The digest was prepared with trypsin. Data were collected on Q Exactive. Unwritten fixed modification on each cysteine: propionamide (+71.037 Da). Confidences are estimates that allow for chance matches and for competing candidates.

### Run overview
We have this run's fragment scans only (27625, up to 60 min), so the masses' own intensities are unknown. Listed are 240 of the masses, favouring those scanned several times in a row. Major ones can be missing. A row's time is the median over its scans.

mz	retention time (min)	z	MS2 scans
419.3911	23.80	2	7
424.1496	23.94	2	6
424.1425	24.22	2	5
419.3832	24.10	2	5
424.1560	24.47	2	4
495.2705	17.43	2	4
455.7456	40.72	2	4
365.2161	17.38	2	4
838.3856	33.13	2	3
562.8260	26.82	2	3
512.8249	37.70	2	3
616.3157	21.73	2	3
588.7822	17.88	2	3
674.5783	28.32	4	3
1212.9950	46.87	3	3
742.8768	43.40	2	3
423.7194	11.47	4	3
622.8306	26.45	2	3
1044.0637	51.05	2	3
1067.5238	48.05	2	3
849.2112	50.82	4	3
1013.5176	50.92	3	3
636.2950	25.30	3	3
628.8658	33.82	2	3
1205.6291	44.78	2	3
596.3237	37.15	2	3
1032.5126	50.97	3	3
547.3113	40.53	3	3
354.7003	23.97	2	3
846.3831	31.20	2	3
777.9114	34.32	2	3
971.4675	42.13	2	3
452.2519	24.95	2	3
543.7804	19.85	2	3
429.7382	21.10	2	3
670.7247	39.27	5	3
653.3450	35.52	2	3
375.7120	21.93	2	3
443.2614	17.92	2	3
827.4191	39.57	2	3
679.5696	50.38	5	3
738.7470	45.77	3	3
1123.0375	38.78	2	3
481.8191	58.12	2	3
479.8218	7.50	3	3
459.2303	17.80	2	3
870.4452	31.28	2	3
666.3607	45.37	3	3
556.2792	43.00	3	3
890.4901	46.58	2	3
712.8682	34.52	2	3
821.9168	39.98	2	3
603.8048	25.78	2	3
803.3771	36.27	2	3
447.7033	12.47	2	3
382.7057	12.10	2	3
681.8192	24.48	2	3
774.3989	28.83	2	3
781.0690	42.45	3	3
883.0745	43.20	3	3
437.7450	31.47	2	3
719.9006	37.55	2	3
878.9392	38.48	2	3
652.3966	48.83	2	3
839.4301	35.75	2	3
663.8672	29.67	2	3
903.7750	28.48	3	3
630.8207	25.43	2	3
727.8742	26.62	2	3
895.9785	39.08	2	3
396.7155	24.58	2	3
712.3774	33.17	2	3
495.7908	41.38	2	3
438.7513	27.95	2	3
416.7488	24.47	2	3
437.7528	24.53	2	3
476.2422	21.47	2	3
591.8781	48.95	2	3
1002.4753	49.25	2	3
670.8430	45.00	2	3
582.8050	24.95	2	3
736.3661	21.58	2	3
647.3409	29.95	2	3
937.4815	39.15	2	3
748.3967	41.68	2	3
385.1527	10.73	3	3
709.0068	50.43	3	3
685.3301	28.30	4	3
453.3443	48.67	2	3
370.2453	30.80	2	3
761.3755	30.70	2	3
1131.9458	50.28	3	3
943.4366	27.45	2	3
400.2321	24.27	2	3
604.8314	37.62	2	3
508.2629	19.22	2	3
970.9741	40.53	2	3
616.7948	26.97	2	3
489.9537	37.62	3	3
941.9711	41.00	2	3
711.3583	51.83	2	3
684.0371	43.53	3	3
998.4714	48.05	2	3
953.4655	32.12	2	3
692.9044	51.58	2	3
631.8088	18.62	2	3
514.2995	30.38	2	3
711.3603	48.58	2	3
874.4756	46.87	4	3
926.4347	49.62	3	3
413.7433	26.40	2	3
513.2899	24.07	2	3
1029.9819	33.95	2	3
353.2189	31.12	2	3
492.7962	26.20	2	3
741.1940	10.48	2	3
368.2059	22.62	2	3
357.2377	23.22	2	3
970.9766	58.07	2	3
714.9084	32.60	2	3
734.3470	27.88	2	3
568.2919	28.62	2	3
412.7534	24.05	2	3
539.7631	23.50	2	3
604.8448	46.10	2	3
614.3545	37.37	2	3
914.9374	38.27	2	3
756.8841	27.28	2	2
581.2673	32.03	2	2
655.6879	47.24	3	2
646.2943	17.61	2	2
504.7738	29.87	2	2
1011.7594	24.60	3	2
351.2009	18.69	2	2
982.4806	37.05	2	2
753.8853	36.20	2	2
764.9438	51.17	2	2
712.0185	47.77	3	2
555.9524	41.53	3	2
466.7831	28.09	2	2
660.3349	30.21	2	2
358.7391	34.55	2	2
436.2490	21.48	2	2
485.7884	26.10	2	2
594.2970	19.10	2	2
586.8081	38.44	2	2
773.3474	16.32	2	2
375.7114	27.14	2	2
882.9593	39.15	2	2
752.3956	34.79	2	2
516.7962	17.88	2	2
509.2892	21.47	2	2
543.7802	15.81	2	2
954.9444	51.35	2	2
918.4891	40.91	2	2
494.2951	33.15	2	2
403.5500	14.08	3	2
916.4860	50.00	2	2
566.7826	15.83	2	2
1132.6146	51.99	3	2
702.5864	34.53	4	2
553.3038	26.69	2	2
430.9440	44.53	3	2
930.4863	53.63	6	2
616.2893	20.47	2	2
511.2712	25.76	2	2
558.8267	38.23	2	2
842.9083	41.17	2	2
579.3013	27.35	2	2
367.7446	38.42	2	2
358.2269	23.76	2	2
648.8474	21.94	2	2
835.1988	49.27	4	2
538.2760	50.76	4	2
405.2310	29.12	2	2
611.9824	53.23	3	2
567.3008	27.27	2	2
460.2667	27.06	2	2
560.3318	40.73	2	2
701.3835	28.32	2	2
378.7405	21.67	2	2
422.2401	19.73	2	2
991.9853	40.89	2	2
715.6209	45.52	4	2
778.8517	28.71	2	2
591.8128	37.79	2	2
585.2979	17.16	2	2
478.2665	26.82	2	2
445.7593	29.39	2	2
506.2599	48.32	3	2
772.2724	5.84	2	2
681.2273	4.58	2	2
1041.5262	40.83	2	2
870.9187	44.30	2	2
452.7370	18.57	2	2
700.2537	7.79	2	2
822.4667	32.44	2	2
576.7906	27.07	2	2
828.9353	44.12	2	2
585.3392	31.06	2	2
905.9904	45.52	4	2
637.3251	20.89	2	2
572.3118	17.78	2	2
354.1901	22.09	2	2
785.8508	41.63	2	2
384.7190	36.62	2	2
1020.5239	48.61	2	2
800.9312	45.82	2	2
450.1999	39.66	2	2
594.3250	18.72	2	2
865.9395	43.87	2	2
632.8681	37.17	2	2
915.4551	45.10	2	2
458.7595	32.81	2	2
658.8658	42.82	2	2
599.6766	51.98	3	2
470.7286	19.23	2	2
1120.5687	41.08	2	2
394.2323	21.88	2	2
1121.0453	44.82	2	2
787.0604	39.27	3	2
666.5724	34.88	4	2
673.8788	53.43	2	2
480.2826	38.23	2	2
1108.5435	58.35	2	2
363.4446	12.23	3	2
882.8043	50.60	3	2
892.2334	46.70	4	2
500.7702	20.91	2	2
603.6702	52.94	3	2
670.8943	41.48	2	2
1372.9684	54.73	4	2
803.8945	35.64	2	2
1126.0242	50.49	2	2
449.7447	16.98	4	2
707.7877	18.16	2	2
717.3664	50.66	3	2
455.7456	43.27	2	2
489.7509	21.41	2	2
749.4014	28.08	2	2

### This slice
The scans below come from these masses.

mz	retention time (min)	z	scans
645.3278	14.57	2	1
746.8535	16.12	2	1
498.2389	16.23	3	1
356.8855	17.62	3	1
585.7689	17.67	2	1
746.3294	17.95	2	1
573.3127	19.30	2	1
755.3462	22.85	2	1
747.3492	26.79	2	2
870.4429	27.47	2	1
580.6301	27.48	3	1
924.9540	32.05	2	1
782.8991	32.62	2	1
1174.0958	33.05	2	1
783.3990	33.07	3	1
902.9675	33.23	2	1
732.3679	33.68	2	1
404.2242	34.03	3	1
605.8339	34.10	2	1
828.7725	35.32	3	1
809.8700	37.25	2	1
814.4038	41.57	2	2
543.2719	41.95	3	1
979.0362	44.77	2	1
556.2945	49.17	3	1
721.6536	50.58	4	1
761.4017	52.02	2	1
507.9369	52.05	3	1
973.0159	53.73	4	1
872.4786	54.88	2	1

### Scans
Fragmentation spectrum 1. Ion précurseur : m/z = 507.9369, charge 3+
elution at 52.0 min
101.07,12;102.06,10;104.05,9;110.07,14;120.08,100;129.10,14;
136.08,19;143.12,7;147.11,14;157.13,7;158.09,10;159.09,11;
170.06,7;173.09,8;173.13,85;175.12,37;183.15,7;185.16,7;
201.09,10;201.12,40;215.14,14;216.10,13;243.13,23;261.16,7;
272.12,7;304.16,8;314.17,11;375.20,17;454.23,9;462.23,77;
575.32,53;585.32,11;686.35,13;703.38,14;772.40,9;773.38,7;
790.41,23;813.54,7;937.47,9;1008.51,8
Shortlist:
1) SLIEAAFSQLSAER (99%)
Ion assignments:
101.07,12 Q immonium;102.06,10 E immonium;104.05,9 n/a;110.07,14 n/a;120.08,100 F immonium;129.10,14 n/a;
136.08,19 n/a;143.12,7 n/a;147.11,14 n/a;157.13,7 n/a;158.09,10 y1-NH3;159.09,11 n/a;
170.06,7 n/a;173.09,8 int EA-CO;173.13,85 a2;175.12,37 y1;183.15,7 n/a;185.16,7 n/a;
201.09,10 int EA;201.12,40 b2;215.14,14 int IE-CO;216.10,13 int SQ;243.13,23 int IE;261.16,7 n/a;
272.12,7 int EAA;304.16,8 y2;314.17,11 int IEA;375.20,17 y3;454.23,9 n/a;462.23,77 y4;
575.32,53 y5;585.32,11 b6;686.35,13 y6-NH3;703.38,14 y6;772.40,9 y7-H2O;773.38,7 y7-NH3;
790.41,23 y7;813.54,7 n/a;937.47,9 y8;1008.51,8 y9

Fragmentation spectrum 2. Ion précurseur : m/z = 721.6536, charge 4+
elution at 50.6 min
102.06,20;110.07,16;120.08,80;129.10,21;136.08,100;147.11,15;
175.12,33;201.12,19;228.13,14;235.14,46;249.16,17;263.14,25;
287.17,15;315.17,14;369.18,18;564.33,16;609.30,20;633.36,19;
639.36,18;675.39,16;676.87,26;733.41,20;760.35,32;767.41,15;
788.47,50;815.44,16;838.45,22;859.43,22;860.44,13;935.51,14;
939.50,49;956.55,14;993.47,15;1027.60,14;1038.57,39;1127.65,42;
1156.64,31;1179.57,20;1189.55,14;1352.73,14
Shortlist:
1) KGQVVYLPAAEVYLSGGIVTAQHVVER (99%)
Ion assignments:
102.06,20 E immonium;110.07,16 H immonium;120.08,80 n/a;129.10,21 n/a;136.08,100 Y immonium;147.11,15 n/a;
175.12,33 y1;201.12,19 int LS;228.13,14 int QV;235.14,46 int VY-CO;249.16,17 n/a;263.14,25 int VY;
287.17,15 n/a;315.17,14 int LSGG;369.18,18 int PAAE;564.33,16 n/a;609.30,20 n/a;633.36,19 y12^2;
639.36,18 y5;675.39,16 b6;676.87,26 y13^2;733.41,20 y14^2;760.35,32 n/a;767.41,15 y6;
788.47,50 b7;815.44,16 n/a;838.45,22 y7;859.43,22 n/a;860.44,13 n/a;935.51,14 n/a;
939.50,49 y8;956.55,14 b9;993.47,15 n/a;1027.60,14 b10;1038.57,39 y9;1127.65,42 n/a;
1156.64,31 b11;1179.57,20 n/a;1189.55,14 n/a;1352.73,14 y13

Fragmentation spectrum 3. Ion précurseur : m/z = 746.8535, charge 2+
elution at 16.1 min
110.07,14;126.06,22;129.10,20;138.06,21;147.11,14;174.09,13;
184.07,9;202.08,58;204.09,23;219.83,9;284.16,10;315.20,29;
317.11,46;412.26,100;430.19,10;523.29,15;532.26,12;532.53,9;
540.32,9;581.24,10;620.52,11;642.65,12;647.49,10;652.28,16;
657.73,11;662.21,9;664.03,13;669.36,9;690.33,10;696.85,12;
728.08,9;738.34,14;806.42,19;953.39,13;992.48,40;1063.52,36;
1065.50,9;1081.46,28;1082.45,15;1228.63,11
Shortlist:
1) NSDLAGEHEQPPAK (99%)
Ion assignments:
110.07,14 H immonium;126.06,22 n/a;129.10,20 y1-H2O;138.06,21 n/a;147.11,14 y1;174.09,13 a2;
184.07,9 b2-H2O;202.08,58 b2;204.09,23 n/a;219.83,9 n/a;284.16,10 n/a;315.20,29 y3;
317.11,46 b3;412.26,100 y4;430.19,10 b4;523.29,15 y5-NH3;532.26,12 y10^2;532.53,9 n/a;
540.32,9 y5;581.24,10 n/a;620.52,11 n/a;642.65,12 n/a;647.49,10 n/a;652.28,16 n/a;
657.73,11 n/a;662.21,9 n/a;664.03,13 n/a;669.36,9 y6;690.33,10 n/a;696.85,12 n/a;
728.08,9 n/a;738.34,14 precursor-NH3^2;806.42,19 y7;953.39,13 b9;992.48,40 y9;1063.52,36 y10;
1065.50,9 n/a;1081.46,28 b10;1082.45,15 n/a;1228.63,11 n/a

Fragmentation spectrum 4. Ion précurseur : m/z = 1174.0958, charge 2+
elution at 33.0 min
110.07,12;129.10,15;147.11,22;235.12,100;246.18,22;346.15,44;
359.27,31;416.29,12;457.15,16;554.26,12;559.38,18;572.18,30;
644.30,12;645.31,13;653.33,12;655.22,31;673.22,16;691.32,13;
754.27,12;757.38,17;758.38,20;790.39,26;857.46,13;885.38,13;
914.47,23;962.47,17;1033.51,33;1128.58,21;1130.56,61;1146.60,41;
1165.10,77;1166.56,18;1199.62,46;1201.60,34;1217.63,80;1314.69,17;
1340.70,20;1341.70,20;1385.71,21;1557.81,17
Shortlist:
1) HPEQQAVTAALAPDEDDTVLVK (99%)
Ion assignments:
110.07,12 H immonium;129.10,15 y1-H2O;147.11,22 y1;235.12,100 b2;246.18,22 y2;346.15,44 b3-H2O;
359.27,31 y3;416.29,12 n/a;457.15,16 n/a;554.26,12 int PEQQA;559.38,18 y5;572.18,30 int PDEDD;
644.30,12 n/a;645.31,13 n/a;653.33,12 int PEQQAV;655.22,31 n/a;673.22,16 n/a;691.32,13 b6;
754.27,12 n/a;757.38,17 n/a;758.38,20 n/a;790.39,26 b7;857.46,13 n/a;885.38,13 n/a;
914.47,23 n/a;962.47,17 b9;1033.51,33 b10;1128.58,21 b11-H2O;1130.56,61 y10;1146.60,41 b11;
1165.10,77 precursor-H2O^2;1166.56,18 n/a;1199.62,46 b12-H2O;1201.60,34 y11;1217.63,80 b12;1314.69,17 b13;
1340.70,20 n/a;1341.70,20 n/a;1385.71,21 y13;1557.81,17 y15

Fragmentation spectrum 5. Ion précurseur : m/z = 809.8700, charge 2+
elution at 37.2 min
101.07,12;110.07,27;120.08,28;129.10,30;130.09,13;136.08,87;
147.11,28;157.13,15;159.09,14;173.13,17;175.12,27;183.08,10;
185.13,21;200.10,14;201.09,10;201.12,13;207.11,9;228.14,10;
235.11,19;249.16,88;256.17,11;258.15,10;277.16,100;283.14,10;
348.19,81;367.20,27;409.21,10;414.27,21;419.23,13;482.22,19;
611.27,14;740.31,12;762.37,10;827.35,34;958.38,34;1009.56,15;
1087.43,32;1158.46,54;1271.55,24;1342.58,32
Shortlist:
1) IYALAEMSEEDGYK (99%)
Ion assignments:
101.07,12 n/a;110.07,27 n/a;120.08,28 n/a;129.10,30 y1-H2O;130.09,13 y1-NH3;136.08,87 Y immonium;
147.11,28 y1;157.13,15 int AL-CO;159.09,14 n/a;173.13,17 n/a;175.12,27 n/a;183.08,10 int AE-H2O;
185.13,21 int AL;200.10,14 n/a;201.09,10 int AE;201.12,13 n/a;207.11,9 int YA-CO;228.14,10 n/a;
235.11,19 int YA;249.16,88 a2;256.17,11 int ALA;258.15,10 n/a;277.16,100 b2;283.14,10 n/a;
348.19,81 b3;367.20,27 y3;409.21,10 n/a;414.27,21 n/a;419.23,13 int YALA;482.22,19 y4;
611.27,14 y5;740.31,12 y6;762.37,10 n/a;827.35,34 y7;958.38,34 y8;1009.56,15 n/a;
1087.43,32 y9;1158.46,54 y10;1271.55,24 y11;1342.58,32 y12

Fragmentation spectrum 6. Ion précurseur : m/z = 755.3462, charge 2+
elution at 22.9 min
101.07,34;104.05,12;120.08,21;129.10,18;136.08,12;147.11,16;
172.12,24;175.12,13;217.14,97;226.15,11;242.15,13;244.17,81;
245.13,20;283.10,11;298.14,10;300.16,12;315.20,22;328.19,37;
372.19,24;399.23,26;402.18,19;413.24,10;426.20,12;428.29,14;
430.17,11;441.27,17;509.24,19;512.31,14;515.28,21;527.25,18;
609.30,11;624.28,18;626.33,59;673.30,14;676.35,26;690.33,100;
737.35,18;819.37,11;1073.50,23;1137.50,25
Shortlist:
1) MIQGGGFEPGM[Oxidation]NQK (85%)
Ion assignments:
101.07,34 Q immonium;104.05,12 M immonium;120.08,21 F immonium;129.10,18 y1-H2O;136.08,12 n/a;147.11,16 y1;
172.12,24 n/a;175.12,13 n/a;217.14,97 a2;226.15,11 n/a;242.15,13 n/a;244.17,81 n/a;
245.13,20 b2;283.10,11 n/a;298.14,10 n/a;300.16,12 n/a;315.20,22 n/a;328.19,37 n/a;
372.19,24 y3-NH3;399.23,26 n/a;402.18,19 n/a;413.24,10 n/a;426.20,12 n/a;428.29,14 n/a;
430.17,11 n/a;441.27,17 n/a;509.24,19 n/a;512.31,14 n/a;515.28,21 n/a;527.25,18 n/a;
609.30,11 n/a;624.28,18 y12-H2O^2;626.33,59 y6-CH4SO;673.30,14 n/a;676.35,26 n/a;690.33,100 y6;
737.35,18 n/a;819.37,11 y7;1073.50,23 y11-CH4SO;1137.50,25 y11

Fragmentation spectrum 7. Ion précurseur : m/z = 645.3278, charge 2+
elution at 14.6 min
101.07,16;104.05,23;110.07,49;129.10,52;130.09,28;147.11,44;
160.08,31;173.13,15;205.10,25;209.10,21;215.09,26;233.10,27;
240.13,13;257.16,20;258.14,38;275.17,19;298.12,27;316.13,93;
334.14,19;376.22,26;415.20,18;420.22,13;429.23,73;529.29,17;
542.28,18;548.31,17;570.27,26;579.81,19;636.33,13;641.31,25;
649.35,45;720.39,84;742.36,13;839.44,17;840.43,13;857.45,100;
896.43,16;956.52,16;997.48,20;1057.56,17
Shortlist:
1) MTTVHATTATQK (99%)
Ion assignments:
101.07,16 Q immonium;104.05,23 M immonium;110.07,49 H immonium;129.10,52 y1-H2O;130.09,28 y1-NH3;147.11,44 y1;
160.08,31 n/a;173.13,15 n/a;205.10,25 a2;209.10,21 int HA;215.09,26 b2-H2O;233.10,27 b2;
240.13,13 n/a;257.16,20 y2-H2O;258.14,38 y2-NH3;275.17,19 y2;298.12,27 n/a;316.13,93 b3-H2O;
334.14,19 b3;376.22,26 y3;415.20,18 b4-H2O;420.22,13 y8-H2O^2;429.23,73 y8^2;529.29,17 y10^2;
542.28,18 a5;548.31,17 y5;570.27,26 b5;579.81,19 y11^2;636.33,13 precursor-H2O^2;641.31,25 b6;
649.35,45 y6;720.39,84 y7;742.36,13 b7;839.44,17 y8-H2O;840.43,13 y8-NH3;857.45,100 y8;
896.43,16 b9-H2O;956.52,16 y9;997.48,20 b10-H2O;1057.56,17 y10

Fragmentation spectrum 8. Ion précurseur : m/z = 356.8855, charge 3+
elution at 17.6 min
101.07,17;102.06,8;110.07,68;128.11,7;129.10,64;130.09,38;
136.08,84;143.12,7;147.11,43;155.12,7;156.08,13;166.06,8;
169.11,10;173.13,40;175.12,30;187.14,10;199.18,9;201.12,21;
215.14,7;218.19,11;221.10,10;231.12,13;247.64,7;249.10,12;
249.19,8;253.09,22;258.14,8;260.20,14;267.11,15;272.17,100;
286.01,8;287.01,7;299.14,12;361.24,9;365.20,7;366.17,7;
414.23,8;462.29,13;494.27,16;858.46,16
Shortlist:
1) LKHDITTLK (99%)
Ion assignments:
101.07,17 n/a;102.06,8 n/a;110.07,68 H immonium;128.11,7 n/a;129.10,64 y1-H2O;130.09,38 y1-NH3;
136.08,84 n/a;143.12,7 n/a;147.11,43 y1;155.12,7 n/a;156.08,13 n/a;166.06,8 n/a;
169.11,10 n/a;173.13,40 n/a;175.12,30 n/a;187.14,10 n/a;199.18,9 n/a;201.12,21 n/a;
215.14,7 n/a;218.19,11 n/a;221.10,10 n/a;231.12,13 n/a;247.64,7 b4^2;249.10,12 n/a;
249.19,8 n/a;253.09,22 n/a;258.14,8 n/a;260.20,14 y2;267.11,15 n/a;272.17,100 n/a;
286.01,8 n/a;287.01,7 n/a;299.14,12 n/a;361.24,9 y3;365.20,7 n/a;366.17,7 n/a;
414.23,8 y7^2;462.29,13 y4;494.27,16 b4;858.46,16 n/a

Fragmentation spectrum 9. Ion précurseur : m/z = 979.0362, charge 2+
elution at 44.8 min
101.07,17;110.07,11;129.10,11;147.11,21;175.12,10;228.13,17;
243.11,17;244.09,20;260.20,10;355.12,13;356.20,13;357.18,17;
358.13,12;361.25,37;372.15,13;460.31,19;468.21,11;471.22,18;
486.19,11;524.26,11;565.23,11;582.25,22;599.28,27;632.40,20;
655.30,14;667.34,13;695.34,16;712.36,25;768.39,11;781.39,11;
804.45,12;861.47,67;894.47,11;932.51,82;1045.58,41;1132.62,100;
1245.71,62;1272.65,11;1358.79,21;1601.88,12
Shortlist:
1) LNQDQLLSLAGGDTAVTIK (99%)
Ion assignments:
101.07,17 Q immonium;110.07,11 n/a;129.10,11 y1-H2O;147.11,21 y1;175.12,10 n/a;228.13,17 b2;
243.11,17 int NQ;244.09,20 int QD;260.20,10 y2;355.12,13 n/a;356.20,13 b3;357.18,17 int DQL;
358.13,12 int NQD;361.25,37 y3;372.15,13 int QDQ;460.31,19 y4;468.21,11 n/a;471.22,18 b4;
486.19,11 n/a;524.26,11 n/a;565.23,11 n/a;582.25,22 b5-NH3;599.28,27 b5;632.40,20 y6;
655.30,14 n/a;667.34,13 n/a;695.34,16 b6-NH3;712.36,25 b6;768.39,11 n/a;781.39,11 n/a;
804.45,12 y8;861.47,67 y9;894.47,11 b8-H2O;932.51,82 y10;1045.58,41 y11;1132.62,100 y12;
1245.71,62 y13;1272.65,11 n/a;1358.79,21 y14;1601.88,12 y16

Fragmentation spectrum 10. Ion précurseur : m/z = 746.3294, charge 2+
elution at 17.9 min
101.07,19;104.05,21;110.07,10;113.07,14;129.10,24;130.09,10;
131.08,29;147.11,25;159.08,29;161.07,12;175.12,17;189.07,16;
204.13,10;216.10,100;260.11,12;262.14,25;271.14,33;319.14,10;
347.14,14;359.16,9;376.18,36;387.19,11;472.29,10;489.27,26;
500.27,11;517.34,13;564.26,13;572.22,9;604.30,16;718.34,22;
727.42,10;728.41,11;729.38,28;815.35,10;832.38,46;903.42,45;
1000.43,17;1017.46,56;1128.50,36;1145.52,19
Shortlist:
1) SAGMQNANNDLNDK (99%)
Ion assignments:
101.07,19 Q immonium;104.05,21 M immonium;110.07,10 n/a;113.07,14 n/a;129.10,24 y1-H2O;130.09,10 y1-NH3;
131.08,29 a2;147.11,25 y1;159.08,29 b2;161.07,12 int GM-CO;175.12,17 n/a;189.07,16 int GM;
204.13,10 n/a;216.10,100 b3;260.11,12 int MQ;262.14,25 y2;271.14,33 n/a;319.14,10 n/a;
347.14,14 b4;359.16,9 y3-NH3;376.18,36 y3;387.19,11 n/a;472.29,10 n/a;489.27,26 y4;
500.27,11 n/a;517.34,13 n/a;564.26,13 y10-H2O^2;572.22,9 n/a;604.30,16 y5;718.34,22 y6;
727.42,10 n/a;728.41,11 n/a;729.38,28 n/a;815.35,10 y7-NH3;832.38,46 y7;903.42,45 y8;
1000.43,17 y9-NH3;1017.46,56 y9;1128.50,36 y10-NH3;1145.52,19 y10

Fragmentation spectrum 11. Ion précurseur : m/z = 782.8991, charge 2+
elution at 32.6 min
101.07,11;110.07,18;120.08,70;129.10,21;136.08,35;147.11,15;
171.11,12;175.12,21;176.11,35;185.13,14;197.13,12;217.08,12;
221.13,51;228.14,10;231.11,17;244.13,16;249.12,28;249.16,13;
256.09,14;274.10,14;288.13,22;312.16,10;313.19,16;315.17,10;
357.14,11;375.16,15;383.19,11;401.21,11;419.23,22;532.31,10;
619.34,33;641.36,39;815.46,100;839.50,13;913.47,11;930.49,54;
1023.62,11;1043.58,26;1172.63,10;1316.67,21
Shortlist:
1) FTGSEIDPVSLNSAK (99%)
Ion assignments:
101.07,11 n/a;110.07,18 n/a;120.08,70 F immonium;129.10,21 y1-H2O;136.08,35 n/a;147.11,15 y1;
171.11,12 n/a;175.12,21 n/a;176.11,35 n/a;185.13,14 n/a;197.13,12 int PV;217.08,12 int SE;
221.13,51 a2;228.14,10 int LN;231.11,17 b2-H2O;244.13,16 n/a;249.12,28 b2;249.16,13 n/a;
256.09,14 int GSE-H2O;274.10,14 int GSE;288.13,22 b3-H2O;312.16,10 int DPV;313.19,16 n/a;315.17,10 n/a;
357.14,11 n/a;375.16,15 n/a;383.19,11 n/a;401.21,11 n/a;419.23,22 y4;532.31,10 y5;
619.34,33 y6;641.36,39 n/a;815.46,100 y8;839.50,13 n/a;913.47,11 y9-NH3;930.49,54 y9;
1023.62,11 n/a;1043.58,26 y10;1172.63,10 y11;1316.67,21 y13
Probable second peptide in the scan: VASGVQAIVVPGSGPVK [z=2] - b2 at 171.11; b4 at 315.17; y7 at 641.36; y9 at 839.50; y11 at 1023.62

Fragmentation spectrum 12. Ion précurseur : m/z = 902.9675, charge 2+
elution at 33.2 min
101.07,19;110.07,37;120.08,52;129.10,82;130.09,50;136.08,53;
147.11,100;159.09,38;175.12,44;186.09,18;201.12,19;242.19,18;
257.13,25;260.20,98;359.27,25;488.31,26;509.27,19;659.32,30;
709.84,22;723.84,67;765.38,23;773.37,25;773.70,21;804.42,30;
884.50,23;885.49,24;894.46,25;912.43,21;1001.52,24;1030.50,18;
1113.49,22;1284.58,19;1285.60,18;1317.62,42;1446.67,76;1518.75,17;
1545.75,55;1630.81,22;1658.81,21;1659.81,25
Shortlist:
1) LGYWQRPEATDEVLK (90%)
Ion assignments:
101.07,19 Q immonium;110.07,37 n/a;120.08,52 n/a;129.10,82 y1-H2O;130.09,50 y1-NH3;136.08,53 Y immonium;
147.11,100 y1;159.09,38 W immonium;175.12,44 n/a;186.09,18 n/a;201.12,19 n/a;242.19,18 y2-H2O;
257.13,25 n/a;260.20,98 y2;359.27,25 y3;488.31,26 y4;509.27,19 n/a;659.32,30 b11^2;
709.84,22 n/a;723.84,67 b12^2;765.38,23 n/a;773.37,25 b13^2;773.70,21 n/a;804.42,30 b6;
884.50,23 n/a;885.49,24 n/a;894.46,25 precursor-NH3^2;912.43,21 n/a;1001.52,24 y9;1030.50,18 b8;
1113.49,22 n/a;1284.58,19 n/a;1285.60,18 n/a;1317.62,42 b11;1446.67,76 b12;1518.75,17 n/a;
1545.75,55 b13;1630.81,22 n/a;1658.81,21 b14;1659.81,25 b14 M+1

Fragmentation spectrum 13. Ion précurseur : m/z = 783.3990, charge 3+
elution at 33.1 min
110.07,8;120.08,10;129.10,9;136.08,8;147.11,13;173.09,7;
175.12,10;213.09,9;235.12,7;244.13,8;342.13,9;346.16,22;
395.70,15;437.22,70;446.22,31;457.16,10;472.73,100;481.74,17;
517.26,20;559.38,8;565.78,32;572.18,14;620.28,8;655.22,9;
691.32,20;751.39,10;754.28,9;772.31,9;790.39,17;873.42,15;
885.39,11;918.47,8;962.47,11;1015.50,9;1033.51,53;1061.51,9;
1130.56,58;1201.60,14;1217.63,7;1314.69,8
Shortlist:
1) HPEQQAVTAALAPDEDDTVLVK at M+1 (99%)
Ion assignments:
110.07,8 H immonium;120.08,10 n/a;129.10,9 y1-H2O;136.08,8 n/a;147.11,13 y1;173.09,7 int TA;
175.12,10 n/a;213.09,9 int PD;235.12,7 b2;244.13,8 int TAA;342.13,9 int PDE;346.16,22 b6^2;
395.70,15 b7^2;437.22,70 b8-H2O^2;446.22,31 b8^2;457.16,10 int PDED;472.73,100 b9-H2O^2;481.74,17 b9^2;
517.26,20 b10^2;559.38,8 y5;565.78,32 y10^2;572.18,14 int PDEDD;620.28,8 b5;655.22,9 n/a;
691.32,20 b6;751.39,10 n/a;754.28,9 n/a;772.31,9 n/a;790.39,17 b7;873.42,15 b8-H2O;
885.39,11 n/a;918.47,8 y8;962.47,11 b9;1015.50,9 b10-H2O;1033.51,53 b10;1061.51,9 n/a;
1130.56,58 y10;1201.60,14 y11;1217.63,7 b12;1314.69,8 b13

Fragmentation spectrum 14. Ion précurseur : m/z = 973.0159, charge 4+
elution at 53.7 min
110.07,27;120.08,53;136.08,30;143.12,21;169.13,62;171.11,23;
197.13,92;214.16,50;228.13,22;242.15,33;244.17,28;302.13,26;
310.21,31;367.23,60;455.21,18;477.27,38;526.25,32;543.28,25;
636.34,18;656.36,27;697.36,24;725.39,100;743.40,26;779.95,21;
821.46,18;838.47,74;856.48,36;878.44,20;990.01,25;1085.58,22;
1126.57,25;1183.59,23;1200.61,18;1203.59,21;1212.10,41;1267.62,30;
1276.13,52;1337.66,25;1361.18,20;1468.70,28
Shortlist:
1) QITEALSIPVIGIGAGNGTDGQILVMHDAFGITGGHTPK at M+3 (90%)
Ion assignments:
110.07,27 H immonium;120.08,53 F immonium;136.08,30 n/a;143.12,21 int IG-CO;169.13,62 int PV-CO;171.11,23 int IG;
197.13,92 int PV;214.16,50 a2;228.13,22 int GIG;242.15,33 b2;244.17,28 y2;302.13,26 int TEA;
310.21,31 int IPV;367.23,60 int PVIG;455.21,18 b4-NH3;477.27,38 n/a;526.25,32 b5-NH3;543.28,25 b5;
636.34,18 n/a;656.36,27 b6;697.36,24 y7;725.39,100 b7-H2O;743.40,26 b7;779.95,21 n/a;
821.46,18 n/a;838.47,74 b8-H2O;856.48,36 b8;878.44,20 n/a;990.01,25 y19^2;1085.58,22 y11;
1126.57,25 y22^2;1183.59,23 y23^2;1200.61,18 y12;1203.59,21 y24-NH3^2;1212.10,41 y24^2;1267.62,30 y26-NH3^2;
1276.13,52 y26^2;1337.66,25 y13;1361.18,20 y28^2;1468.70,28 y14

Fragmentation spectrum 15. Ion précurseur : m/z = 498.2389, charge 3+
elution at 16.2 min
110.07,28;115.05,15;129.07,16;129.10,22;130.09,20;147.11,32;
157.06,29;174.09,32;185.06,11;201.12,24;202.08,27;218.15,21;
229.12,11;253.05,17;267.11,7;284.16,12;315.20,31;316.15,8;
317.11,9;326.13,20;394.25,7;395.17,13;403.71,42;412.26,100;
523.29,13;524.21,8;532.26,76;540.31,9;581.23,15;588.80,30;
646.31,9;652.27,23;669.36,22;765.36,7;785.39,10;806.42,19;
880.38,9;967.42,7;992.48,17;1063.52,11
Same neutral mass as scan 3, at another charge and at about the same time. Shared peaks include scan 3's y3, y4, y5, y6, y7, y9, y10 and y10^2.
Shortlist:
1) NSDLAGEHEQPPAK (99%)
Ion assignments:
110.07,28 H immonium;115.05,15 n/a;129.07,16 int AG;129.10,22 y1-H2O;130.09,20 y1-NH3;147.11,32 y1;
157.06,29 n/a;174.09,32 a2;185.06,11 b2-NH3;201.12,24 y2-NH3;202.08,27 b2;218.15,21 y2;
229.12,11 int DL;253.05,17 n/a;267.11,7 int EH;284.16,12 n/a;315.20,31 y3;316.15,8 int SDL;
317.11,9 b3;326.13,20 n/a;394.25,7 n/a;395.17,13 int HEQ;403.71,42 y7^2;412.26,100 y4;
523.29,13 y5-NH3;524.21,8 int EHEQ;532.26,76 y10^2;540.31,9 y5;581.23,15 n/a;588.80,30 y11^2;
646.31,9 y12^2;652.27,23 n/a;669.36,22 y6;765.36,7 n/a;785.39,10 n/a;806.42,19 y7;
880.38,9 n/a;967.42,7 n/a;992.48,17 y9;1063.52,11 y10

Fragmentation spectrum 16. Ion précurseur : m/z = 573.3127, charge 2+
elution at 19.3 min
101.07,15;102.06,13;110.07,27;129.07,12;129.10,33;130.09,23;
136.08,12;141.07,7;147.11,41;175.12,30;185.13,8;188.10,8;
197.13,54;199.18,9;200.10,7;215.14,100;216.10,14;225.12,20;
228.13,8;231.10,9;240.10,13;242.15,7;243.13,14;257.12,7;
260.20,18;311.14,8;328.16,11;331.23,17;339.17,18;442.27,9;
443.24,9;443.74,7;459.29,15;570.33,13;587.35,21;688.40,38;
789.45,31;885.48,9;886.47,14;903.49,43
Shortlist:
1) ELNTTQQALK (99%)
Ion assignments:
101.07,15 Q immonium;102.06,13 a1;110.07,27 n/a;129.07,12 n/a;129.10,33 y1-H2O;130.09,23 y1-NH3;
136.08,12 n/a;141.07,7 n/a;147.11,41 y1;175.12,30 n/a;185.13,8 int AL;188.10,8 int NT-CO;
197.13,54 n/a;199.18,9 n/a;200.10,7 int QA;215.14,100 a2;216.10,14 int NT;225.12,20 b2-H2O;
228.13,8 int LN;231.10,9 n/a;240.10,13 n/a;242.15,7 n/a;243.13,14 b2;257.12,7 int QQ;
260.20,18 y2;311.14,8 n/a;328.16,11 int QQA;331.23,17 y3;339.17,18 b3-H2O;442.27,9 y4-NH3;
443.24,9 y8-H2O^2;443.74,7 y8-NH3^2;459.29,15 y4;570.33,13 y5-NH3;587.35,21 y5;688.40,38 y6;
789.45,31 y7;885.48,9 y8-H2O;886.47,14 y8-NH3;903.49,43 y8

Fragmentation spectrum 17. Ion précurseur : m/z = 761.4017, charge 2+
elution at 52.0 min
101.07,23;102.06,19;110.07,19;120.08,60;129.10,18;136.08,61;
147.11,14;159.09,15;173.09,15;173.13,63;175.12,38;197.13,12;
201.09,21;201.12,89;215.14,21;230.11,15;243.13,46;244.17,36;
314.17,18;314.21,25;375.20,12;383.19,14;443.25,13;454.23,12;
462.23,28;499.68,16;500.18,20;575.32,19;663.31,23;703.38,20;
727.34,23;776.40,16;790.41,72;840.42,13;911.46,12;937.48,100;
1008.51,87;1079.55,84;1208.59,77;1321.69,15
Same neutral mass as scan 1, at another charge and at about the same time. Recurring here: that scan's y1, y3, y4, y5, y6, y7, y8 and y9.
Shortlist:
1) SLIEAAFSQLSAER (99%)
Ion assignments:
101.07,23 Q immonium;102.06,19 E immonium;110.07,19 n/a;120.08,60 F immonium;129.10,18 n/a;136.08,61 n/a;
147.11,14 n/a;159.09,15 n/a;173.09,15 int EA-CO;173.13,63 a2;175.12,38 y1;197.13,12 n/a;
201.09,21 int EA;201.12,89 b2;215.14,21 int IE-CO;230.11,15 n/a;243.13,46 int IE;244.17,36 n/a;
314.17,18 int IEA;314.21,25 b3;375.20,12 y3;383.19,14 n/a;443.25,13 b4;454.23,12 n/a;
462.23,28 y4;499.68,16 n/a;500.18,20 n/a;575.32,19 y5;663.31,23 n/a;703.38,20 y6;
727.34,23 n/a;776.40,16 n/a;790.41,72 y7;840.42,13 n/a;911.46,12 n/a;937.48,100 y8;
1008.51,87 y9;1079.55,84 y10;1208.59,77 y11;1321.69,15 y12

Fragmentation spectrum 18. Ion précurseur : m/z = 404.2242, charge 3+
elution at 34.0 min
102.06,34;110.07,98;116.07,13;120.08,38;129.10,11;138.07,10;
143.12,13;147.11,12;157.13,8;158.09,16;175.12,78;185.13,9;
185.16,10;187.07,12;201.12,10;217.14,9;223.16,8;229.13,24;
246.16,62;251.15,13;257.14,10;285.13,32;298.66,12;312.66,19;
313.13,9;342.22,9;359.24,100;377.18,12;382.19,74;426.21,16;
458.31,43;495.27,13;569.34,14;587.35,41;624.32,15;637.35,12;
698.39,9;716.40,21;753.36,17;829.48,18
Shortlist:
1) PFHLEEVIAR (99%)
Ion assignments:
102.06,34 E immonium;110.07,98 H immonium;116.07,13 n/a;120.08,38 F immonium;129.10,11 n/a;138.07,10 n/a;
143.12,13 n/a;147.11,12 n/a;157.13,8 int IA-CO;158.09,16 y1-NH3;175.12,78 y1;185.13,9 int IA;
185.16,10 n/a;187.07,12 n/a;201.12,10 n/a;217.14,9 a2;223.16,8 int HL-CO;229.13,24 y2-NH3;
246.16,62 y2;251.15,13 int HL;257.14,10 int FH-CO;285.13,32 int FH;298.66,12 n/a;312.66,19 b5^2;
313.13,9 n/a;342.22,9 y3-NH3;359.24,100 y3;377.18,12 b6^2;382.19,74 b3;426.21,16 n/a;
458.31,43 y4;495.27,13 b4;569.34,14 y5-H2O;587.35,41 y5;624.32,15 b5;637.35,12 n/a;
698.39,9 y6-H2O;716.40,21 y6;753.36,17 b6;829.48,18 y7

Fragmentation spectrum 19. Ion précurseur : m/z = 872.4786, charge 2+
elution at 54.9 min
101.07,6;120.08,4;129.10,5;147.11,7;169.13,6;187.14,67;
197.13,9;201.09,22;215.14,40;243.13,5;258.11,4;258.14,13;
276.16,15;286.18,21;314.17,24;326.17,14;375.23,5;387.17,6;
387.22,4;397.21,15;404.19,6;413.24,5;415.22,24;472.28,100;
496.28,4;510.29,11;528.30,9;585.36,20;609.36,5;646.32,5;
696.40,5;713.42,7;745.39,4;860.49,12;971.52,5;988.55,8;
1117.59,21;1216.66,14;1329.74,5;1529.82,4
Shortlist:
1) TIAELVEQFQLPVEK (99%)
Ion assignments:
101.07,6 Q immonium;120.08,4 F immonium;129.10,5 y1-H2O;147.11,7 y1;169.13,6 n/a;187.14,67 a2;
197.13,9 b2-H2O;201.09,22 int AE;215.14,40 b2;243.13,5 int EL;258.11,4 int EQ;258.14,13 y2-H2O;
276.16,15 n/a;286.18,21 b3;314.17,24 int IAE;326.17,14 int PVE;375.23,5 y3;387.17,6 n/a;
387.22,4 a4;397.21,15 b4-H2O;404.19,6 int QFQ;413.24,5 int AELV;415.22,24 b4;472.28,100 y4;
496.28,4 n/a;510.29,11 b5-H2O;528.30,9 b5;585.36,20 y5;609.36,5 b6-H2O;646.32,5 n/a;
696.40,5 y6-NH3;713.42,7 y6;745.39,4 n/a;860.49,12 y7;971.52,5 y8-NH3;988.55,8 y8;
1117.59,21 y9;1216.66,14 y10;1329.74,5 y11;1529.82,4 y13

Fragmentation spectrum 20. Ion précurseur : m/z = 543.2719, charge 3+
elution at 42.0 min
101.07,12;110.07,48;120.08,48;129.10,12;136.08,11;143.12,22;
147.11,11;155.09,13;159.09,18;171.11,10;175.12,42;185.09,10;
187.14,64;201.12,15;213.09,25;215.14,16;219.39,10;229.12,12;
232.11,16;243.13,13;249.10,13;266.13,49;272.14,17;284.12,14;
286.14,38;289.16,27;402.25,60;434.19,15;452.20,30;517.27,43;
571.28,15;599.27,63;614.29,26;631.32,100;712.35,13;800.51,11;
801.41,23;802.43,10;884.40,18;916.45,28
Shortlist:
1) HQWFIDGLNDINR (99%)
Ion assignments:
101.07,12 Q immonium;110.07,48 H immonium;120.08,48 F immonium;129.10,12 n/a;136.08,11 n/a;143.12,22 int GL-CO;
147.11,11 n/a;155.09,13 n/a;159.09,18 W immonium;171.11,10 int GL;175.12,42 y1;185.09,10 n/a;
187.14,64 n/a;201.12,15 int ID-CO;213.09,25 n/a;215.14,16 n/a;219.39,10 n/a;229.12,12 int ID;
232.11,16 n/a;243.13,13 n/a;249.10,13 b2-NH3;266.13,49 b2;272.14,17 y2-NH3;284.12,14 n/a;
286.14,38 int IDG;289.16,27 y2;402.25,60 y3;434.19,15 b3-H2O;452.20,30 b3;517.27,43 y4;
571.28,15 a4;599.27,63 b4;614.29,26 y5-NH3;631.32,100 y5;712.35,13 n/a;800.51,11 n/a;
801.41,23 n/a;802.43,10 n/a;884.40,18 b7;916.45,28 y8

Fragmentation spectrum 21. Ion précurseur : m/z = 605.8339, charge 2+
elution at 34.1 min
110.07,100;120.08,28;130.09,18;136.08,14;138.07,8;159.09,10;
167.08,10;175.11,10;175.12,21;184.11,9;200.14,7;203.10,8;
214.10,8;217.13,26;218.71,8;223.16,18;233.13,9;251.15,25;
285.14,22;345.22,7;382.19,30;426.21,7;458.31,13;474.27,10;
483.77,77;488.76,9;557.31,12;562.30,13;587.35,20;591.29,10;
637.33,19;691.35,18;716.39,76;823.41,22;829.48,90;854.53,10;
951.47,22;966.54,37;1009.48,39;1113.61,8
Same neutral mass as scan 18, at another charge and at about the same time. The peaks in common include scan 18's b3, y1, y4, y5, y6 and y7.
Shortlist:
1) PFHLEEVIAR (99%)
Ion assignments:
110.07,100 H immonium;120.08,28 F immonium;130.09,18 n/a;136.08,14 n/a;138.07,8 n/a;159.09,10 n/a;
167.08,10 n/a;175.11,10 n/a;175.12,21 y1;184.11,9 n/a;200.14,7 n/a;203.10,8 n/a;
214.10,8 n/a;217.13,26 a2;218.71,8 n/a;223.16,18 int HL-CO;233.13,9 n/a;251.15,25 int HL;
285.14,22 int FH;345.22,7 n/a;382.19,30 b3;426.21,7 n/a;458.31,13 y4;474.27,10 n/a;
483.77,77 y8^2;488.76,9 n/a;557.31,12 y9^2;562.30,13 n/a;587.35,20 y5;591.29,10 n/a;
637.33,19 n/a;691.35,18 n/a;716.39,76 y6;823.41,22 n/a;829.48,90 y7;854.53,10 n/a;
951.47,22 n/a;966.54,37 y8;1009.48,39 n/a;1113.61,8 y9

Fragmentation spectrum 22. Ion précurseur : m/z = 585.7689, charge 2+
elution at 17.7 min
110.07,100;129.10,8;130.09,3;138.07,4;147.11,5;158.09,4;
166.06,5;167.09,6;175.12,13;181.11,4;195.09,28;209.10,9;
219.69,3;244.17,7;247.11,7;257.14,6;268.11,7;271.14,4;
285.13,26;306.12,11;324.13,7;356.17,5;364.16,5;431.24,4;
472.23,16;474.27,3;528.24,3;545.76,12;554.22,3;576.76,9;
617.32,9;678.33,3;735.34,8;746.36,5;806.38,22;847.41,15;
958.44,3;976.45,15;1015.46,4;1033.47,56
Shortlist:
1) HGETEWNAAR (99%)
Ion assignments:
110.07,100 H immonium;129.10,8 n/a;130.09,3 n/a;138.07,4 n/a;147.11,5 n/a;158.09,4 y1-NH3;
166.06,5 n/a;167.09,6 a2;175.12,13 y1;181.11,4 n/a;195.09,28 b2;209.10,9 n/a;
219.69,3 n/a;244.17,7 n/a;247.11,7 n/a;257.14,6 n/a;268.11,7 n/a;271.14,4 n/a;
285.13,26 n/a;306.12,11 b3-H2O;324.13,7 b3;356.17,5 n/a;364.16,5 n/a;431.24,4 y4;
472.23,16 n/a;474.27,3 n/a;528.24,3 n/a;545.76,12 n/a;554.22,3 b5;576.76,9 precursor-H2O^2;
617.32,9 y5;678.33,3 n/a;735.34,8 n/a;746.36,5 y6;806.38,22 n/a;847.41,15 y7;
958.44,3 y8-H2O;976.45,15 y8;1015.46,4 y9-H2O;1033.47,56 y9

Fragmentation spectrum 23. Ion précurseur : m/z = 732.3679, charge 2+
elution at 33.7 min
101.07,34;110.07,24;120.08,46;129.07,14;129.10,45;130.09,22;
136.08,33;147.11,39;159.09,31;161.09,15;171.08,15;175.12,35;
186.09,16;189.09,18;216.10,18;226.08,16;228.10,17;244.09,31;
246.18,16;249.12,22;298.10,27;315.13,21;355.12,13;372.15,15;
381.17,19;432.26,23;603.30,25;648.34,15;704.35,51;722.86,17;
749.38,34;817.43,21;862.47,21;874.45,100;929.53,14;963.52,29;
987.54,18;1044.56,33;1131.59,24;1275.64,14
Shortlist:
1) STGSSGLGLTGNWAR (99%)
Ion assignments:
101.07,34 n/a;110.07,24 n/a;120.08,46 n/a;129.07,14 n/a;129.10,45 n/a;130.09,22 n/a;
136.08,33 n/a;147.11,39 n/a;159.09,31 W immonium;161.09,15 a2;171.08,15 b2-H2O;175.12,35 y1;
186.09,16 n/a;189.09,18 b2;216.10,18 n/a;226.08,16 n/a;228.10,17 b3-H2O;244.09,31 n/a;
246.18,16 n/a;249.12,22 n/a;298.10,27 n/a;315.13,21 b4-H2O;355.12,13 n/a;372.15,15 n/a;
381.17,19 n/a;432.26,23 n/a;603.30,25 y5;648.34,15 n/a;704.35,51 y6;722.86,17 n/a;
749.38,34 n/a;817.43,21 y7;862.47,21 n/a;874.45,100 y8;929.53,14 n/a;963.52,29 n/a;
987.54,18 y9;1044.56,33 y10;1131.59,24 y11;1275.64,14 y13

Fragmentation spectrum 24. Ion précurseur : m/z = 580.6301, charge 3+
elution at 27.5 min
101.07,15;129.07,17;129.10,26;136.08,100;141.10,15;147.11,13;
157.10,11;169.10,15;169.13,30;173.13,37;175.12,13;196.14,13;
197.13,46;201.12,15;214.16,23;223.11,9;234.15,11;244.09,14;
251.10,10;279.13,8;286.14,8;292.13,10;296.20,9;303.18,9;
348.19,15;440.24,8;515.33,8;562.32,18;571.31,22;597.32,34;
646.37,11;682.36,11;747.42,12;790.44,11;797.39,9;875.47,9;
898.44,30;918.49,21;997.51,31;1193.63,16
Shortlist:
1) GAYSPAPVVTDEIHQR (99%)
Ion assignments:
101.07,15 a2;129.07,17 b2;129.10,26 n/a;136.08,100 Y immonium;141.10,15 int PA-CO;147.11,13 n/a;
157.10,11 n/a;169.10,15 int PA;169.13,30 int PV-CO;173.13,37 int VT-CO;175.12,13 y1;196.14,13 n/a;
197.13,46 int PV;201.12,15 int VT;214.16,23 n/a;223.11,9 int YS-CO;234.15,11 n/a;244.09,14 n/a;
251.10,10 int YS;279.13,8 n/a;286.14,8 n/a;292.13,10 b3;296.20,9 int PVV;303.18,9 y2;
348.19,15 n/a;440.24,8 y3;515.33,8 n/a;562.32,18 n/a;571.31,22 n/a;597.32,34 y10^2;
646.37,11 n/a;682.36,11 y5;747.42,12 n/a;790.44,11 n/a;797.39,9 y6;875.47,9 n/a;
898.44,30 y7;918.49,21 n/a;997.51,31 y8;1193.63,16 y10

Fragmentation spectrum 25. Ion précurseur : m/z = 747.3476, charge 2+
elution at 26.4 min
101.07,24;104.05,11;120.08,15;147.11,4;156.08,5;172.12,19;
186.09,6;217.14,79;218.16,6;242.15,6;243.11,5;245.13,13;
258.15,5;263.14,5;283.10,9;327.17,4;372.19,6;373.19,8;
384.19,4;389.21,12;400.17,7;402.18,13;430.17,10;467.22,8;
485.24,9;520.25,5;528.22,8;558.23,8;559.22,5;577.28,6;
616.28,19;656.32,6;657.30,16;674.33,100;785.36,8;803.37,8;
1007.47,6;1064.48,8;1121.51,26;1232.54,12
Against scan 6, the neutral mass is about 16.00 Da lighter. Recurring here: scan 6's b2 and y1. Moved by the same mass: that scan's y6 to 674.33, y7 to 803.37, y11 to 1121.51.
Shortlist:
1) MIQGGGFEPGMNQK (99%)
Ion assignments:
101.07,24 Q immonium;104.05,11 M immonium;120.08,15 F immonium;147.11,4 y1;156.08,5 n/a;172.12,19 n/a;
186.09,6 int QG;217.14,79 a2;218.16,6 n/a;242.15,6 int IQ;243.11,5 int NQ;245.13,13 b2;
258.15,5 y2-NH3;263.14,5 n/a;283.10,9 n/a;327.17,4 n/a;372.19,6 y3-NH3;373.19,8 b3;
384.19,4 n/a;389.21,12 y3;400.17,7 int PGMN;402.18,13 n/a;430.17,10 n/a;467.22,8 n/a;
485.24,9 n/a;520.25,5 y4;528.22,8 int PGMNQ;558.23,8 n/a;559.22,5 n/a;577.28,6 y5;
616.28,19 y12-H2O^2;656.32,6 n/a;657.30,16 y6-NH3;674.33,100 y6;785.36,8 y7-H2O;803.37,8 y7;
1007.47,6 y9;1064.48,8 y10;1121.51,26 y11;1232.54,12 y12-NH3

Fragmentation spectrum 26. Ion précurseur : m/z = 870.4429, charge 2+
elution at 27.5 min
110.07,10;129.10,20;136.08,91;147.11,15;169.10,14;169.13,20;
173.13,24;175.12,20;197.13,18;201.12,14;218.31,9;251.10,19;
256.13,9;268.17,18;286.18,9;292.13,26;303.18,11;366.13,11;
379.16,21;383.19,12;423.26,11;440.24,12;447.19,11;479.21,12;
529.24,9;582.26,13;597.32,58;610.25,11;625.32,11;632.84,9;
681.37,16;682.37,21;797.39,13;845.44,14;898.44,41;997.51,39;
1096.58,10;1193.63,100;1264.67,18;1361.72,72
Same neutral mass as scan 24, in a different charge state and at about the same time. Recurring here: that scan's y2, y3, y5, y6, y7, y8, y10 and y10^2.
Shortlist:
1) GAYSPAPVVTDEIHQR (99%)
Ion assignments:
110.07,10 H immonium;129.10,20 n/a;136.08,91 Y immonium;147.11,15 n/a;169.10,14 int PA;169.13,20 int PV-CO;
173.13,24 int VT-CO;175.12,20 y1;197.13,18 int PV;201.12,14 int VT;218.31,9 n/a;251.10,19 int YS;
256.13,9 n/a;268.17,18 int APV;286.18,9 n/a;292.13,26 b3;303.18,11 y2;366.13,11 n/a;
379.16,21 b4;383.19,12 n/a;423.26,11 n/a;440.24,12 y3;447.19,11 n/a;479.21,12 n/a;
529.24,9 b6-H2O;582.26,13 n/a;597.32,58 y10^2;610.25,11 n/a;625.32,11 n/a;632.84,9 y11^2;
681.37,16 y12^2;682.37,21 y5;797.39,13 y6;845.44,14 n/a;898.44,41 y7;997.51,39 y8;
1096.58,10 y9;1193.63,100 y10;1264.67,18 y11;1361.72,72 y12

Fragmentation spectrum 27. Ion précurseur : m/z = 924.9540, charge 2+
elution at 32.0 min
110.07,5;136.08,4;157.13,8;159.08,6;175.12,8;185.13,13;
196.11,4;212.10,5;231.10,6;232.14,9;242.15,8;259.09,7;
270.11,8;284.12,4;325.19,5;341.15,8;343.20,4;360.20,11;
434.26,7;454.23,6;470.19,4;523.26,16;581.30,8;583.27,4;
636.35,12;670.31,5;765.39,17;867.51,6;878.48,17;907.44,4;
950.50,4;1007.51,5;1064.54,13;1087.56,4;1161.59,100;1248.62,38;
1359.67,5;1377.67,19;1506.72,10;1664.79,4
Shortlist:
1) LAGTEESPGEIELYQGR (99%)
Ion assignments:
110.07,5 n/a;136.08,4 Y immonium;157.13,8 a2;159.08,6 int GT;175.12,8 y1;185.13,13 b2;
196.11,4 n/a;212.10,5 n/a;231.10,6 int TE;232.14,9 y2;242.15,8 b3;259.09,7 int EE;
270.11,8 n/a;284.12,4 int PGE;325.19,5 b4-H2O;341.15,8 n/a;343.20,4 n/a;360.20,11 y3;
434.26,7 n/a;454.23,6 b5-H2O;470.19,4 n/a;523.26,16 y4;581.30,8 y10^2;583.27,4 b6-H2O;
636.35,12 y5;670.31,5 b7-H2O;765.39,17 y6;867.51,6 n/a;878.48,17 y7;907.44,4 n/a;
950.50,4 n/a;1007.51,5 y8;1064.54,13 y9;1087.56,4 n/a;1161.59,100 y10;1248.62,38 y11;
1359.67,5 n/a;1377.67,19 y12;1506.72,10 y13;1664.79,4 y15

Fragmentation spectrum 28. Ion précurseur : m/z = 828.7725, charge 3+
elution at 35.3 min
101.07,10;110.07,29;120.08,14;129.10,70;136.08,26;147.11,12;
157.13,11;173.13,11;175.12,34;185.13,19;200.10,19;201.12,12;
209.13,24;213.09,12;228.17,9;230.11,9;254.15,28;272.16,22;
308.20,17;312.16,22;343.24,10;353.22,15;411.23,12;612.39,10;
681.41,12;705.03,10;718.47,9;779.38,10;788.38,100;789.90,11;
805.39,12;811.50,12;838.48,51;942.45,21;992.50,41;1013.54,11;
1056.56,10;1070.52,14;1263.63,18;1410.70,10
Shortlist:
1) IASVKPDVVYFGGCHPEAGPLVR at M+2 (90%)
Ion assignments:
101.07,10 n/a;110.07,29 H immonium;120.08,14 F immonium;129.10,70 n/a;136.08,26 Y immonium;147.11,12 n/a;
157.13,11 a2;173.13,11 n/a;175.12,34 y1;185.13,19 b2;200.10,19 n/a;201.12,12 n/a;
209.13,24 n/a;213.09,12 int PD;228.17,9 int VK;230.11,9 n/a;254.15,28 b3-H2O;272.16,22 b3;
308.20,17 n/a;312.16,22 int PDV;343.24,10 n/a;353.22,15 b4-H2O;411.23,12 int PDVV;612.39,10 y6;
681.41,12 n/a;705.03,10 n/a;718.47,9 n/a;779.38,10 n/a;788.38,100 n/a;789.90,11 n/a;
805.39,12 n/a;811.50,12 n/a;838.48,51 y8;942.45,21 n/a;992.50,41 y18^2;1013.54,11 n/a;
1056.56,10 n/a;1070.52,14 n/a;1263.63,18 y12;1410.70,10 y13

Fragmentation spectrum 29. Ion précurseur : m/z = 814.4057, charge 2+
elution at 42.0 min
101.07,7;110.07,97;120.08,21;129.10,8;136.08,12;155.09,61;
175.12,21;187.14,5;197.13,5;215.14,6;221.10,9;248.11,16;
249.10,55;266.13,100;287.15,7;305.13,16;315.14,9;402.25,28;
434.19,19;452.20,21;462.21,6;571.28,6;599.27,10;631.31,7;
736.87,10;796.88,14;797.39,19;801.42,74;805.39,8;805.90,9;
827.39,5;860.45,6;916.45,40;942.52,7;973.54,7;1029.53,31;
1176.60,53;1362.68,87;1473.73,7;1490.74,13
Same neutral mass as scan 20, in a different charge state and at about the same time. The peaks in common include that scan's b2, b3, b4, y1, y3, y5 and y8.
Shortlist:
1) HQWFIDGLNDINR (99%)
Ion assignments:
101.07,7 Q immonium;110.07,97 H immonium;120.08,21 F immonium;129.10,8 n/a;136.08,12 n/a;155.09,61 n/a;
175.12,21 y1;187.14,5 n/a;197.13,5 n/a;215.14,6 n/a;221.10,9 n/a;248.11,16 b2-H2O;
249.10,55 b2-NH3;266.13,100 b2;287.15,7 int QW-CO;305.13,16 n/a;315.14,9 int QW;402.25,28 y3;
434.19,19 b3-H2O;452.20,21 b3;462.21,6 int QWF;571.28,6 a4;599.27,10 b4;631.31,7 y5;
736.87,10 y12-H2O^2;796.88,14 n/a;797.39,19 n/a;801.42,74 y7;805.39,8 precursor-H2O^2;805.90,9 precursor-H2O^2 M+1;
827.39,5 b6;860.45,6 n/a;916.45,40 y8;942.52,7 n/a;973.54,7 n/a;1029.53,31 y9;
1176.60,53 y10;1362.68,87 y11;1473.73,7 n/a;1490.74,13 y12

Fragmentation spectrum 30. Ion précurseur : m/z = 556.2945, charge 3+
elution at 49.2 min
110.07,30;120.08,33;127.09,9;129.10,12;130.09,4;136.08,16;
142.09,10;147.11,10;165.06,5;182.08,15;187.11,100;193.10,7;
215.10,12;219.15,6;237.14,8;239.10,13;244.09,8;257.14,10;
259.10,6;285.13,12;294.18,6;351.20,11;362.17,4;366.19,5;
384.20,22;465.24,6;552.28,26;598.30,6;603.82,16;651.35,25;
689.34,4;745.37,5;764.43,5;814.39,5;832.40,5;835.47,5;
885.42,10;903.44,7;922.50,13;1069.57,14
Shortlist:
1) DVFVHFSAIVSNGFK (99%)
Ion assignments:
110.07,30 H immonium;120.08,33 F immonium;127.09,9 n/a;129.10,12 y1-H2O;130.09,4 y1-NH3;136.08,16 n/a;
142.09,10 n/a;147.11,10 y1;165.06,5 n/a;182.08,15 n/a;187.11,100 a2;193.10,7 n/a;
215.10,12 b2;219.15,6 n/a;237.14,8 int VH;239.10,13 n/a;244.09,8 n/a;257.14,10 int HF-CO;
259.10,6 int SNG;285.13,12 int HF;294.18,6 y2;351.20,11 y3;362.17,4 b3;366.19,5 n/a;
384.20,22 int FVH;465.24,6 y4;552.28,26 y5;598.30,6 b5;603.82,16 y11^2;651.35,25 y6;
689.34,4 n/a;745.37,5 b6;764.43,5 y7;814.39,5 b7-H2O;832.40,5 b7;835.47,5 y8;
885.42,10 b8-H2O;903.44,7 b8;922.50,13 y9;1069.57,14 y10

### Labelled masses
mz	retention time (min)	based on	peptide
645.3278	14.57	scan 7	MTTVHATTATQK
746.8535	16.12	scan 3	NSDLAGEHEQPPAK
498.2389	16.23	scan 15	NSDLAGEHEQPPAK
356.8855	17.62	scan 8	LKHDITTLK
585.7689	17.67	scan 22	HGETEWNAAR
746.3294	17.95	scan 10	SAGMQNANNDLNDK
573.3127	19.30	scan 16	ELNTTQQALK
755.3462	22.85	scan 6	MIQGGGFEPGM[Oxidation]NQK
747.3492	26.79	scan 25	MIQGGGFEPGMNQK
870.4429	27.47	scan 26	GAYSPAPVVTDEIHQR
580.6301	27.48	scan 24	GAYSPAPVVTDEIHQR
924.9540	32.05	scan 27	LAGTEESPGEIELYQGR
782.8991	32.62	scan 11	FTGSEIDPVSLNSAK
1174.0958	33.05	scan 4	HPEQQAVTAALAPDEDDTVLVK
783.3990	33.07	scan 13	HPEQQAVTAALAPDEDDTVLVK at M+1
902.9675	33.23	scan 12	LGYWQRPEATDEVLK
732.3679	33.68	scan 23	STGSSGLGLTGNWAR
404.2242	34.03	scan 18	PFHLEEVIAR
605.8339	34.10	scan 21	PFHLEEVIAR
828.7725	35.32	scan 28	IASVKPDVVYFGGCHPEAGPLVR at M+2
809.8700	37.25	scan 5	IYALAEMSEEDGYK
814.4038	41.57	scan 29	HQWFIDGLNDINR
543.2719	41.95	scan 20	HQWFIDGLNDINR
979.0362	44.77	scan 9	LNQDQLLSLAGGDTAVTIK
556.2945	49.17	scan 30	DVFVHFSAIVSNGFK
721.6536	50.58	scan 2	KGQVVYLPAAEVYLSGGIVTAQHVVER
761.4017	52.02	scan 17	SLIEAAFSQLSAER
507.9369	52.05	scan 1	SLIEAAFSQLSAER
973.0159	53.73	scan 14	QITEALSIPVIGIGAGNGTDGQILVMHDAFGITGGHTPK at M+3
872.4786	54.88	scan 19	TIAELVEQFQLPVEK